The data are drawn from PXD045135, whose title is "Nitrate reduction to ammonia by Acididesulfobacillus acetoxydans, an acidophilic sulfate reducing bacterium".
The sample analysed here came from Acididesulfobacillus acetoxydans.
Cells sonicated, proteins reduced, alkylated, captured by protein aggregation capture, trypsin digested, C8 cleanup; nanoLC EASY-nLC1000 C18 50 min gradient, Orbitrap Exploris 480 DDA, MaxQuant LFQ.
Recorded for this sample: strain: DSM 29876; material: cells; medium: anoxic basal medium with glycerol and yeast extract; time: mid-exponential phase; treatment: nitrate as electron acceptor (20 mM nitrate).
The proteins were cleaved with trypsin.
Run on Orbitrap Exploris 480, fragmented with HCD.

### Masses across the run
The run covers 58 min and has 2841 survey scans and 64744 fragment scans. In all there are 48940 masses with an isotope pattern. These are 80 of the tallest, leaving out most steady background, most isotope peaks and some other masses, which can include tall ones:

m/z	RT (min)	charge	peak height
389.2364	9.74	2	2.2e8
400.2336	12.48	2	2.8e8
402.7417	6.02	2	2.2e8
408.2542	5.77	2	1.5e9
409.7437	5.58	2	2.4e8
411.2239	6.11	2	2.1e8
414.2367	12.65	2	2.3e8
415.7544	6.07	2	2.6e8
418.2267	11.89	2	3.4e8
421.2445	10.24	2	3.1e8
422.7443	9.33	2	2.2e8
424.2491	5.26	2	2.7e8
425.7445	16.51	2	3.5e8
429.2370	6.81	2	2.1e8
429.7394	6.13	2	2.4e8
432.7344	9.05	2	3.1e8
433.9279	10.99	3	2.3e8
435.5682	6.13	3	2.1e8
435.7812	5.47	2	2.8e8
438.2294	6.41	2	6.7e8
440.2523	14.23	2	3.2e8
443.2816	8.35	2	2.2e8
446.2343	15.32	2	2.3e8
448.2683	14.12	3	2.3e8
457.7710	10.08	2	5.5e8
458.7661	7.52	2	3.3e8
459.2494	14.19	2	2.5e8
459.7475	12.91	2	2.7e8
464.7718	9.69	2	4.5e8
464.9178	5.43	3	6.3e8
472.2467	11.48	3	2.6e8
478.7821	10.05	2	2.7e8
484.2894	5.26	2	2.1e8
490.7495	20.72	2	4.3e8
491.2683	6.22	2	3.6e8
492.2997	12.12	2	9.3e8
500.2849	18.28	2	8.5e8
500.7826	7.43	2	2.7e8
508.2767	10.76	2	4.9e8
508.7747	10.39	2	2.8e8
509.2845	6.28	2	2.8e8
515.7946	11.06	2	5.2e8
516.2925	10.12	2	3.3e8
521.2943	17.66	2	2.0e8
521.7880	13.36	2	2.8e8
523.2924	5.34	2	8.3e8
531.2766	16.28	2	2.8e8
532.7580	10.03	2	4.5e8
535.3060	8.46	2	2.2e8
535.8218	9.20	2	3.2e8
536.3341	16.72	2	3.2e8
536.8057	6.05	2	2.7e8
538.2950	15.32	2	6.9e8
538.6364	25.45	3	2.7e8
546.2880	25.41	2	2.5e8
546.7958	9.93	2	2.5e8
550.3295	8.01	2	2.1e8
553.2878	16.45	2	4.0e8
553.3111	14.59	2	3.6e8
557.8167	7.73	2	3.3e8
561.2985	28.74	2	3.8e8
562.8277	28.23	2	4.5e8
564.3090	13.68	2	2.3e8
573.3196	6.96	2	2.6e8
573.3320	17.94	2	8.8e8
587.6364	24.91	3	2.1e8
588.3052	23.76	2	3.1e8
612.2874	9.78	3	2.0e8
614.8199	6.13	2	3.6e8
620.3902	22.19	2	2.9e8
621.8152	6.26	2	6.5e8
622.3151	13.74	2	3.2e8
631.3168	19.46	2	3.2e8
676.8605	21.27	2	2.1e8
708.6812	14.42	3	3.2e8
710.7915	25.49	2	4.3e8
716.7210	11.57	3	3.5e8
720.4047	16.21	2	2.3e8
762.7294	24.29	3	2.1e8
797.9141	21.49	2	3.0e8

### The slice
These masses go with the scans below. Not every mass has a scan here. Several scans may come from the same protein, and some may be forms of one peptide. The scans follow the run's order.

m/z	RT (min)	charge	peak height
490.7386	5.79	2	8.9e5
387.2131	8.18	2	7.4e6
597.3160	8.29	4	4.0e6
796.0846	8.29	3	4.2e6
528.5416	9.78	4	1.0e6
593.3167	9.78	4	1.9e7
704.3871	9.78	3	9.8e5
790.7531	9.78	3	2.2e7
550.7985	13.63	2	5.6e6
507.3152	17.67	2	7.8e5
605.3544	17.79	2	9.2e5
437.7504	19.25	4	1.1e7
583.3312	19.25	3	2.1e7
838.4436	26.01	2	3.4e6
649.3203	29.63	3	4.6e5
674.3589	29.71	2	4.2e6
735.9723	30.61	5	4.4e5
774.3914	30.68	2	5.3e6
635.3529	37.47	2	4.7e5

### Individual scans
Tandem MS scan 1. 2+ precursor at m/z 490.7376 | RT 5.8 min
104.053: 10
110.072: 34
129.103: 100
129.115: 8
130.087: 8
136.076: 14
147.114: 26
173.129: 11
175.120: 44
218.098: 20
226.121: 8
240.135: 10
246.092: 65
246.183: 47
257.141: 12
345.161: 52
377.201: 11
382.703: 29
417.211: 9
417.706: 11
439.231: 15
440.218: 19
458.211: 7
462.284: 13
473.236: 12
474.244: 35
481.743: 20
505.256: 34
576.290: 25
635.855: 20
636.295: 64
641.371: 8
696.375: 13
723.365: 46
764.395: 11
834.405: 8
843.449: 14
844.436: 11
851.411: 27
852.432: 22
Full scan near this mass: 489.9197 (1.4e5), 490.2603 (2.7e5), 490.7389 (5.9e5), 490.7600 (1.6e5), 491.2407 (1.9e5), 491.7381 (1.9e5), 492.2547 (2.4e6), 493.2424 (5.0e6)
Hits:
1) TDKMQMAR (confidence 99%)
Fragment annotation: y1 (175.120) | y3 (377.201) | y4 (505.256) | y5 (636.295) | y6 (764.395) | y6++ (382.703) | y7++ (440.218) | b4-H2O (458.211) | precursor-H2O++ (481.743) | M immonium (104.053) | R immonium (129.115)

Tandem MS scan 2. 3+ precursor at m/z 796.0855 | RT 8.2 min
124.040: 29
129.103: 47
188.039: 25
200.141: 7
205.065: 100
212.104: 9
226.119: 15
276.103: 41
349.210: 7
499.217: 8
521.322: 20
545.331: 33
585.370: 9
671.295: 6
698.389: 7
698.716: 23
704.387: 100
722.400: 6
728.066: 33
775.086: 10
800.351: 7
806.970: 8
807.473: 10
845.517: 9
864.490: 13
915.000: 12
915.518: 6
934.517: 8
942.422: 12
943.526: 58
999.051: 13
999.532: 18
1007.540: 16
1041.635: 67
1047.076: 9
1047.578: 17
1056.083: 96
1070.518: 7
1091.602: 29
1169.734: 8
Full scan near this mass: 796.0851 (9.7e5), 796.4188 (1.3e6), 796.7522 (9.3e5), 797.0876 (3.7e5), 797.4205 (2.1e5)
Hits:
1) GM(ox)APQGTDTAEAAKPVTAKPVTTK (confidence 99%)
Fragment annotation: y3 (349.210) | y5 (545.331) | y8 (845.517) | y10 (1041.635) | y10++ (521.322) | y11 (1169.734) | y11++ (585.370) | y16++ (806.970) | y17++ (864.490) | y18++ (915.000) | y19++ (943.526) | y20++ (1007.540) | y21++ (1056.083) | y21+++ (704.387) | y22++ (1091.602) | y22+++ (728.066) | b2 (205.065) | b3 (276.103) | y1-H2O (129.103) | y19-H2O++ (934.517) | y20-NH3++ (999.051) | y21-H2O++ (1047.076) | y21-NH3++ (1047.578) | b3-CH4SO (212.104) | int. AK (200.141) | int. PQ (226.119) | int. PQGTD (499.217) | y16++ isotope (807.473)

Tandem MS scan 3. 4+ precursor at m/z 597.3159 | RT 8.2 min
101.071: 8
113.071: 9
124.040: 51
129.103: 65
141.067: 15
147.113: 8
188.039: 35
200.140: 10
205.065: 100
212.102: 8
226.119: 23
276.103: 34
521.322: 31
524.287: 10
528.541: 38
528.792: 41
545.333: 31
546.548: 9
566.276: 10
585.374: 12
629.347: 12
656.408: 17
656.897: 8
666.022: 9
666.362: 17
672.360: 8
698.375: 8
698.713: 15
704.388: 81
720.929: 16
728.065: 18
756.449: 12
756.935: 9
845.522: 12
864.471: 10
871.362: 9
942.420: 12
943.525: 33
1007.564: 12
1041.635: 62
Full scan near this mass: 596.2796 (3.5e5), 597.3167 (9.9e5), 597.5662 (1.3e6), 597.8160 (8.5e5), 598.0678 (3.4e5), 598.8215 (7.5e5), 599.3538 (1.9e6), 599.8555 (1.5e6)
Same neutral mass as scan 2, at another charge and at about the same time. The peaks in common include that scan's y5, y8, y10, y10++, y11++, y19++, y21+++ and y22+++.
Hits:
1) GM(ox)APQGTDTAEAAKPVTAKPVTTK (confidence 99%)
Fragment annotation: y1 (147.113) | y5 (545.333) | y8 (845.522) | y10 (1041.635) | y10++ (521.322) | y11++ (585.374) | y13++ (656.408) | y14++ (720.929) | y15++ (756.449) | y19++ (943.525) | y19+++ (629.347) | y21+++ (704.388) | y21++++ (528.541) | y22+++ (728.065) | b2 (205.065) | b3 (276.103) | y1-H2O (129.103) | b2-CH4SO (141.067) | b3-CH4SO (212.102) | int. AK (200.140) | int. PQ (226.119) | Q immonium (101.071) | y21++++ isotope (528.792)

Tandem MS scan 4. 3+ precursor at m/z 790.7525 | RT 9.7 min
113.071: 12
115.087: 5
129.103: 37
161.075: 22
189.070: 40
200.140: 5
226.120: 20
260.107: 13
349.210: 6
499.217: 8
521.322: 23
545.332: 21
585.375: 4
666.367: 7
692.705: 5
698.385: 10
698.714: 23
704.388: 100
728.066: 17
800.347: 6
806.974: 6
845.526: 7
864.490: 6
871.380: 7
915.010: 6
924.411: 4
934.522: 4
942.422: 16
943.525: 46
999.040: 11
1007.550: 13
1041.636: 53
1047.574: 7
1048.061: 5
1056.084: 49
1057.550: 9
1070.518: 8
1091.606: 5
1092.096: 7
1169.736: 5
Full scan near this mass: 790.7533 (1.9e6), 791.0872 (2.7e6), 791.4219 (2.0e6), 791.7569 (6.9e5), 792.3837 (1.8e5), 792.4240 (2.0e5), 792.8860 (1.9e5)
Against scan 3, this peptide measures about 16.00 Da lighter. Shared peaks include scan 3's y5, y8, y10, y10++, y11++, y19++, y21+++ and y22+++. Shifted by that mass: scan 3's b2 to 189.070, b3 to 260.107.
Hits:
1) GMAPQGTDTAEAAKPVTAKPVTTK (confidence 99%)
Fragment annotation: y3 (349.210) | y5 (545.332) | y8 (845.526) | y10 (1041.636) | y10++ (521.322) | y11 (1169.736) | y11++ (585.375) | y16++ (806.974) | y17++ (864.490) | y18++ (915.010) | y19++ (943.525) | y20++ (1007.550) | y21++ (1056.084) | y21+++ (704.388) | y22++ (1091.606) | y22+++ (728.066) | b2 (189.070) | b3 (260.107) | y1-H2O (129.103) | y19-H2O++ (934.522) | y20-NH3++ (999.040) | y21-NH3++ (1047.574) | a2 (161.075) | int. AK (200.140) | int. PQ (226.120) | int. PQGTD (499.217)

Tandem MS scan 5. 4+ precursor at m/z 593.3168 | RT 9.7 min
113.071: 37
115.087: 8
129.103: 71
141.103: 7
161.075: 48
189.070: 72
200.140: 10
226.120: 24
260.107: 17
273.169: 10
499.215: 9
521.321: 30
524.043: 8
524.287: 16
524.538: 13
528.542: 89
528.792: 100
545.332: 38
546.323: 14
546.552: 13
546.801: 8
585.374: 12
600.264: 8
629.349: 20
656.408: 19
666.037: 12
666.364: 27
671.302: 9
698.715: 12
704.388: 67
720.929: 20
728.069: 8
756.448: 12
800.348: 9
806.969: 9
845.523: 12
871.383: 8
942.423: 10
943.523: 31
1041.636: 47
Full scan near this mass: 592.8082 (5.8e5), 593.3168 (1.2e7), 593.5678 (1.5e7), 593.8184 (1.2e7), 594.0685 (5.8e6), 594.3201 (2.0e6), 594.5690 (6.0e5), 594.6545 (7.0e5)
Same neutral mass as scan 4, at another charge and at about the same time. Recurring here: scan 4's y5, y10, y10++, y11++, y16++, y19++, y21+++ and y22+++.
Hits:
1) GMAPQGTDTAEAAKPVTAKPVTTK (confidence 90%)
Fragment annotation: y5 (545.332) | y5++ (273.169) | y10 (1041.636) | y10++ (521.321) | y11++ (585.374) | y13++ (656.408) | y14++ (720.929) | y15++ (756.448) | y16++ (806.969) | y19++ (943.523) | y19+++ (629.349) | y21+++ (704.388) | y21++++ (528.542) | y22+++ (728.069) | b2 (189.070) | b3 (260.107) | y1-H2O (129.103) | a2 (161.075) | int. AK (200.140) | int. PQ (226.120) | int. PQGTD (499.215) | int. PQGTDT (600.264) | y21++++ isotope (528.792)

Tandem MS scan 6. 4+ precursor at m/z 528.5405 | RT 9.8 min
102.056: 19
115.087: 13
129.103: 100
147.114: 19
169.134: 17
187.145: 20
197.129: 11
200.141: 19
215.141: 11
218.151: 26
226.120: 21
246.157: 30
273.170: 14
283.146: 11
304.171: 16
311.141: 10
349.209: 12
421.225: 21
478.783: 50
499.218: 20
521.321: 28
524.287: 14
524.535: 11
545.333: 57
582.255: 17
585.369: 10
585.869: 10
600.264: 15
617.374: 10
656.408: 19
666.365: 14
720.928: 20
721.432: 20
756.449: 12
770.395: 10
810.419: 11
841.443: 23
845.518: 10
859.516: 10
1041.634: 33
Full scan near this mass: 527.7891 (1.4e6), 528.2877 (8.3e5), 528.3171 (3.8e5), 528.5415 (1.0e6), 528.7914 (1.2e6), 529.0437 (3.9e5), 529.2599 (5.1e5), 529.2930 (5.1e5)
Compared with scan 4, this peptide measures about 259.10 Da lighter. The two peak together, so the shorter may have broken off the longer in the ion source. Recurring here: that scan's y3, y5, y8, y10, y10++ and y11++.
Hits:
1) PQGTDTAEAAKPVTAKPVTTK (confidence 99%)
Fragment annotation: y1 (147.114) | y3 (349.209) | y5 (545.333) | y5++ (273.170) | y8 (845.518) | y10 (1041.634) | y10++ (521.321) | y11++ (585.369) | y13++ (656.408) | y14++ (720.928) | y15++ (756.449) | b2 (226.120) | b5 (499.218) | b6 (600.264) | y1-H2O (129.103) | b6-H2O (582.255) | precursor-NH3++++ (524.287) | E immonium (102.056) | precursor-NH3++++ isotope (524.535) | y11++ isotope (585.869) | y14++ isotope (721.432)

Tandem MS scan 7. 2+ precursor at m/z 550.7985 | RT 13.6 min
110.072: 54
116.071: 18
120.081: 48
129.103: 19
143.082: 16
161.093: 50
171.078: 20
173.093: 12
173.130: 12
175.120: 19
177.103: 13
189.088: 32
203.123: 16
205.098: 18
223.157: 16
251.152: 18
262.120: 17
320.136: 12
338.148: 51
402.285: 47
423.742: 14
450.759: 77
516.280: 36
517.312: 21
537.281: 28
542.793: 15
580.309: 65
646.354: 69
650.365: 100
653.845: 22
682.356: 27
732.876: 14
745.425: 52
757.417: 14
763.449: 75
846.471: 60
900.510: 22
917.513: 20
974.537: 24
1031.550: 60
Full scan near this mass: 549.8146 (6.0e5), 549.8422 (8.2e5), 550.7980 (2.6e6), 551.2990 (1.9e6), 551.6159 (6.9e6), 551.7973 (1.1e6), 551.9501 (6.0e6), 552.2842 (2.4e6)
Hits:
1) AEHLLQYAR (confidence 99%)
Fragment annotation: y1 (175.120) | y4 (537.281) | y5 (650.365) | y6 (763.449) | y7 (900.510) | y7++ (450.759) | b3 (338.148) | b3-H2O (320.136) | a2 (173.093) | H immonium (110.072)
Probably co-isolated: TSTGFGAGGATVEDVRK/3 at m/z 551.62, with b2 (189.088) | y3 (402.285) | y4 (517.312) | y5 (646.354) | y6 (745.425) | y7 (846.471) | y8 (917.513) | y9 (974.537) | y10 (1031.550)

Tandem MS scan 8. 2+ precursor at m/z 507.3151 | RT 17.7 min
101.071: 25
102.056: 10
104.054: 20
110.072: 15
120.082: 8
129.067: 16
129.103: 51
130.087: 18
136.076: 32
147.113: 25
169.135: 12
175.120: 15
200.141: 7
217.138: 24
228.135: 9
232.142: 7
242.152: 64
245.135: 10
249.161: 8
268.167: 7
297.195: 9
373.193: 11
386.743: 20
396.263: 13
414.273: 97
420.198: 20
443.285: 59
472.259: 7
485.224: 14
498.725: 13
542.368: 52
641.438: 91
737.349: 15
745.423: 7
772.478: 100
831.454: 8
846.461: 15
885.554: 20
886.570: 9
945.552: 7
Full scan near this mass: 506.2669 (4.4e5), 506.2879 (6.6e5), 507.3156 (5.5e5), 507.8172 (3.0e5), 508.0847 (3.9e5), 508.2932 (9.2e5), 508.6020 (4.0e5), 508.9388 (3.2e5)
Hits:
1) GALMVKPGLK (confidence 99%)
Fragment annotation: y1 (147.113) | y4 (414.273) | y5 (542.368) | y6 (641.438) | y7 (772.478) | y7++ (386.743) | y8++ (443.285) | b2 (129.067) | b3 (242.152) | b4 (373.193) | b5 (472.259) | y1-H2O (129.103) | y1-NH3 (130.087) | y4-H2O (396.263) | a2 (101.071) | int. PGL (268.167) | M immonium (104.054)

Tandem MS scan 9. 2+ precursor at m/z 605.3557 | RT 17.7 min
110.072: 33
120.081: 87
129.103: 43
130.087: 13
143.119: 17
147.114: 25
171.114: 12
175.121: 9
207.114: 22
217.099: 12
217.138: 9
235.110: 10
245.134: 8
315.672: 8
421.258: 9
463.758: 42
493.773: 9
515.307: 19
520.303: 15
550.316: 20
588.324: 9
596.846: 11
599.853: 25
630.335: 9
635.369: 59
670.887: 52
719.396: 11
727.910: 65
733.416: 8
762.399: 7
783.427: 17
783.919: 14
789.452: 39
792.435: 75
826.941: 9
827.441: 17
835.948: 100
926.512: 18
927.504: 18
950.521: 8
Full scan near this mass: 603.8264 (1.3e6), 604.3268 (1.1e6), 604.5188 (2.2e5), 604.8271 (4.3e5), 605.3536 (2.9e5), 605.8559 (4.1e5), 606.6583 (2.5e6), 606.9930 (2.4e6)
Hits:
1) GLLHGNLGTSLK (confidence 90%)
Fragment annotation: y1 (147.114) | y8 (789.452) | y9 (926.512) | y9++ (463.758) | y10++ (520.303) | b2 (171.114) | b4 (421.258) | b10 (950.521) | y1-H2O (129.103) | y1-NH3 (130.087) | a2 (143.119) | precursor-NH3++ (596.846) | H immonium (110.072)

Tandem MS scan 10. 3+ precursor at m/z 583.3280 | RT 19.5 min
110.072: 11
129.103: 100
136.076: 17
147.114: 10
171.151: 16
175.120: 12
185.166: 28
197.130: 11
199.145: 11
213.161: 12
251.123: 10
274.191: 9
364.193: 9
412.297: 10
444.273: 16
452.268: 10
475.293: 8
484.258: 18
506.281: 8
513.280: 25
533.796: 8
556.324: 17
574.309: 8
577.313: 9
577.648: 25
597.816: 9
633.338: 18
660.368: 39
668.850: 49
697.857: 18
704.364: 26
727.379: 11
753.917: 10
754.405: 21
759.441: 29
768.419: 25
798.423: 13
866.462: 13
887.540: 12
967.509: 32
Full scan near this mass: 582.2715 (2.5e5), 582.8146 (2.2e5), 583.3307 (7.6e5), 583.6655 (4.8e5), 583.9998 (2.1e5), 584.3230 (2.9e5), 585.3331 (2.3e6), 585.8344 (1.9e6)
Hits:
1) IVKAPVNDLAHDLGSAK (confidence 90%)
Fragment annotation: y1 (147.114) | y5 (475.293) | y7 (727.379) | y7++ (364.193) | y8 (798.423) | y13++ (668.850) | y14++ (704.364) | y15++ (768.419) | b2 (213.161) | b4 (412.297) | y1-H2O (129.103) | a2 (185.166) | precursor-NH3+++ (577.648) | H immonium (110.072)

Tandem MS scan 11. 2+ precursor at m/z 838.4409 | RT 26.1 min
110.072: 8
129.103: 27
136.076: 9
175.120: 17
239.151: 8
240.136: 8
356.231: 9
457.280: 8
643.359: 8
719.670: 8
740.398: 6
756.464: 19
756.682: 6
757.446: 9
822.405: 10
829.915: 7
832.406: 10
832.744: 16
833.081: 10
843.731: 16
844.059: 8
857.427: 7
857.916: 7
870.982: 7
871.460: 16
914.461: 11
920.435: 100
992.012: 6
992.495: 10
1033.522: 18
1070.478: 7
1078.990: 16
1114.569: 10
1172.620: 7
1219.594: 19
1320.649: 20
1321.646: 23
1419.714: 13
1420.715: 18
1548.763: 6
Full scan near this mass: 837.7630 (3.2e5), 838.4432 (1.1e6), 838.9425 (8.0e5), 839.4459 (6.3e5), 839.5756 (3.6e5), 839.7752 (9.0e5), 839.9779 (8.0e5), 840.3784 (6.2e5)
Hits:
1) KQVTWIPAYGPEMR (confidence 90%)
Fragment annotation: y1 (175.120) | y8 (920.435) | y9 (1033.522) | y10 (1219.594) | y11 (1320.649) | y12 (1419.714) | b3 (356.231) | b4 (457.280) | b5 (643.359) | b2-H2O (239.151) | b2-NH3 (240.136) | Y immonium (136.076) | y11 isotope (1321.646) | y12 isotope (1420.715)

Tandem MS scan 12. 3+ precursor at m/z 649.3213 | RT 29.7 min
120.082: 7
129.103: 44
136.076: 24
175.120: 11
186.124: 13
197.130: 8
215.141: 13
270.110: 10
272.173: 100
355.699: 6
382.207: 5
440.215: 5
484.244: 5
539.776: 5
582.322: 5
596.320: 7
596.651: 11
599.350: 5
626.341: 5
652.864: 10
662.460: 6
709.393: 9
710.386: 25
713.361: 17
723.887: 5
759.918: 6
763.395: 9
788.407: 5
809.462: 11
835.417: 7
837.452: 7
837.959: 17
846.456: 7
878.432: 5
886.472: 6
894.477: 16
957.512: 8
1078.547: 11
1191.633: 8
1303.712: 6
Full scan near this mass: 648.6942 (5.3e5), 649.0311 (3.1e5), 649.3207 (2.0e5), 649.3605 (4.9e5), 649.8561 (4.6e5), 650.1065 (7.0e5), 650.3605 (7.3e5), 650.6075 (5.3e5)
Hits:
1) EIDYPANWAEVYGKYK (confidence 60%)
Fragment annotation: y7 (886.472) | y8 (957.512) | y12++ (713.361) | y1-H2O (129.103) | a2 (215.141) | Y immonium (136.076)
Probably co-isolated: AGLKPDQVPGDTLLLSLDHHISNR/4 at m/z 649.86, with y1 (175.120) | b6 (582.322) | y5 (626.341) | b7 (710.386) | y6 (763.395) | b11 (1078.547)

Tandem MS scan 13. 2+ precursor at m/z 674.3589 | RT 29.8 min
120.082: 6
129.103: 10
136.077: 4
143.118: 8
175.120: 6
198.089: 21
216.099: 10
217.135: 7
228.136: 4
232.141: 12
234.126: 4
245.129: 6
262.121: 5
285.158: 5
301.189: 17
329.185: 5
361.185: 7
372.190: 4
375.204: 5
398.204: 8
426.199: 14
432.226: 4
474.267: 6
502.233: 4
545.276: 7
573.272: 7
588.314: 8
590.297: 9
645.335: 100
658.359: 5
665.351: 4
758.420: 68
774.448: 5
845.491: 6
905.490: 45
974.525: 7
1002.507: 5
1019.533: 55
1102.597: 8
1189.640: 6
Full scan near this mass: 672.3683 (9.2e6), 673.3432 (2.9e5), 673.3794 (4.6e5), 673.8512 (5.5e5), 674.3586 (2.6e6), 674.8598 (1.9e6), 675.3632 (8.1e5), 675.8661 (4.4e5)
Hits:
1) ASGLNFIGNIEGR (confidence 99%)
Fragment annotation: y1 (175.120) | y2 (232.141) | y3 (361.185) | y4 (474.267) | y5 (588.314) | y6 (645.335) | y7 (758.420) | y8 (905.490) | y9 (1019.533) | y11 (1189.640) | b3 (216.099) | b4 (329.185) | b6 (590.297) | y9-NH3 (1002.507) | b3-H2O (198.089) | b5-NH3 (426.199) | b6-NH3 (573.272) | a4 (301.189) | precursor-H2O++ (665.351) | int. LN (228.136) | int. NF-CO (234.126) | int. NF (262.121) | int. GLN (285.158) | int. SGLN (372.190) | int. LNF (375.204) | int. GLNF (432.226) | F immonium (120.082)

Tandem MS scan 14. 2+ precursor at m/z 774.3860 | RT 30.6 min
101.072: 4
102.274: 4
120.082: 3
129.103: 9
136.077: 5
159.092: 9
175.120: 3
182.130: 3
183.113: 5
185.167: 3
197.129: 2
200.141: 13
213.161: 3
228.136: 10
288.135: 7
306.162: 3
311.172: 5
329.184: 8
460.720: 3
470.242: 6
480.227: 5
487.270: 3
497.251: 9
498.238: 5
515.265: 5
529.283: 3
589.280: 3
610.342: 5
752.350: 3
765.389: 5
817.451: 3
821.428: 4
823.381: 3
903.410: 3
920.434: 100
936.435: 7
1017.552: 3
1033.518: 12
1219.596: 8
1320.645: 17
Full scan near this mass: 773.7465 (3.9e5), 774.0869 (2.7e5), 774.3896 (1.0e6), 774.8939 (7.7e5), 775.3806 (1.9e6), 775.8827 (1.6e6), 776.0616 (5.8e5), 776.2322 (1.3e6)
Relative to scan 11, the neutral mass is about 128.11 Da lighter. Shared peaks include scan 11's y1, y8, y9, y10 and y11.
Hits:
1) QVTWIPAYGPEMR (confidence 90%)
Fragment annotation: y1 (175.120) | y2 (306.162) | y5 (589.280) | y6 (752.350) | y7 (823.381) | y8 (920.434) | y8++ (460.720) | y9 (1033.518) | y10 (1219.596) | y11 (1320.645) | b2 (228.136) | b3 (329.184) | b4 (515.265) | y8-NH3 (903.410) | b3-H2O (311.172) | b4-H2O (497.251) | b4-NH3 (498.238) | b5-H2O (610.342) | a1 (101.072) | a2 (200.141) | a4 (487.270) | precursor-H2O++ (765.389) | int. TW (288.135) | Y immonium (136.077) | W immonium (159.092)

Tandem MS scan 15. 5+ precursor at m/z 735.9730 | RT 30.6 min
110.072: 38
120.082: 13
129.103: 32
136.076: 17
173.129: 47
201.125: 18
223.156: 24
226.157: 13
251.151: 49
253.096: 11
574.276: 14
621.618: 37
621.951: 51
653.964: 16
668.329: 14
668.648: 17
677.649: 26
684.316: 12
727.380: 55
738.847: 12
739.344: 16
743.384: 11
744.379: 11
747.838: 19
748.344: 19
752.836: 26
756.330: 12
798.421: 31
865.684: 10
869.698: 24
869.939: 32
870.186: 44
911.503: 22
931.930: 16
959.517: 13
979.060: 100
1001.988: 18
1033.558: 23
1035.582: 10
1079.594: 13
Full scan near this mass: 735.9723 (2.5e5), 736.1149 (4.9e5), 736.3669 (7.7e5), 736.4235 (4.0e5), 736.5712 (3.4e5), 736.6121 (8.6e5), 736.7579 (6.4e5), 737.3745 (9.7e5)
Hits: no peptide assigned

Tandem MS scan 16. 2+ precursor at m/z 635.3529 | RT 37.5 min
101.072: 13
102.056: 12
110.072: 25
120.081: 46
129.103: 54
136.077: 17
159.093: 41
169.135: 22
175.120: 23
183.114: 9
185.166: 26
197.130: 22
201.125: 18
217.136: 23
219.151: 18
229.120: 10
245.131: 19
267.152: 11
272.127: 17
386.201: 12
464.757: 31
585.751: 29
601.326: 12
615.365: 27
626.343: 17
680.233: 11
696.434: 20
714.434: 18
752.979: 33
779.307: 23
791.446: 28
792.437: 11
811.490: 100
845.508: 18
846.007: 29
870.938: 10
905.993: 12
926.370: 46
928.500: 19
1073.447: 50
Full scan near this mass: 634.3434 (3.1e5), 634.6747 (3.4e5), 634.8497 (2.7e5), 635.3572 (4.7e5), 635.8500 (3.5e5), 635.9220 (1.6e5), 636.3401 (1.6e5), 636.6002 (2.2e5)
Hits:
1) DILHGIIDFAR (confidence 90%)
Fragment annotation: y1 (175.120) | y7 (791.446) | y8 (928.500) | y8++ (464.757) | b2 (229.120) | a2 (201.125) | H immonium (110.072) | F immonium (120.081)

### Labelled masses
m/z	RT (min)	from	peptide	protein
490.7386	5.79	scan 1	TDKMQMAR	Aldolase-type TIM barrel (A0A8S0W5L8)
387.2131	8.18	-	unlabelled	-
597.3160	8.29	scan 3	GM(ox)APQGTDTAEAAKPVTAKPVTTK	Pyruvate ferredoxin/flavodoxin oxidoreductase protein (A0A8S0XV34)
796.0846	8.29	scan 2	GM(ox)APQGTDTAEAAKPVTAKPVTTK	Pyruvate ferredoxin/flavodoxin oxidoreductase protein (A0A8S0XV34)
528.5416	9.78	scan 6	PQGTDTAEAAKPVTAKPVTTK	Pyruvate ferredoxin/flavodoxin oxidoreductase protein (A0A8S0XV34)
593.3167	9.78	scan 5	GMAPQGTDTAEAAKPVTAKPVTTK	Pyruvate ferredoxin/flavodoxin oxidoreductase protein (A0A8S0XV34)
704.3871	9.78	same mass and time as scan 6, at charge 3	PQGTDTAEAAKPVTAKPVTTK	Pyruvate ferredoxin/flavodoxin oxidoreductase protein (A0A8S0XV34)
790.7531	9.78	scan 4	GMAPQGTDTAEAAKPVTAKPVTTK	Pyruvate ferredoxin/flavodoxin oxidoreductase protein (A0A8S0XV34)
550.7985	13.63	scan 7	AEHLLQYAR	plsX
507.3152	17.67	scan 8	GALMVKPGLK	plsX
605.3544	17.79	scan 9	GLLHGNLGTSLK	Glutathione transport system permease protein GsiC (A0A8S0Y2P4)
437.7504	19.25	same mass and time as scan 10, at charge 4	IVKAPVNDLAHDLGSAK	Pyruvate ferredoxin/flavodoxin oxidoreductase protein (A0A8S0XV34)
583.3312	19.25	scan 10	IVKAPVNDLAHDLGSAK	Pyruvate ferredoxin/flavodoxin oxidoreductase protein (A0A8S0XV34)
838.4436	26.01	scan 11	KQVTWIPAYGPEMR	Pyruvate ferredoxin/flavodoxin oxidoreductase protein (A0A8S0XV34)
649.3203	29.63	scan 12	EIDYPANWAEVYGKYK (uncertain)	Resolvase, N-terminal catalytic domain protein (A0A8S0X6E1), if the peptide is right
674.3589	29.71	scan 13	ASGLNFIGNIEGR	plsX
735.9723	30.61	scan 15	unlabelled	-
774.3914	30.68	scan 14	QVTWIPAYGPEMR	Pyruvate ferredoxin/flavodoxin oxidoreductase protein (A0A8S0XV34)
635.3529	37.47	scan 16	DILHGIIDFAR	Aldolase-type TIM barrel (A0A8S0W5L8)

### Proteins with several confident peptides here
- Scans 1 and 16: 2 peptides of Aldolase-type TIM barrel (DEACI_4111, A0A8S0W5L8). These scans cover residues 46-53 and 161-171 of its 319 residues.
- Scans 2, 3, 4, 5, 6, 10, 11 and 14: 5 peptides of Pyruvate ferredoxin/flavodoxin oxidoreductase protein (DEACI_0623, A0A8S0XV34). These scans cover residues 10-33, 60-73 and 138-154 of its 208 residues.
- Scans 7, 8 and 13: 3 peptides of Phosphate acyltransferase (plsX, A0A8S0X0R7). These scans cover residues 149-157, 199-211 and 259-268 of its 331 residues.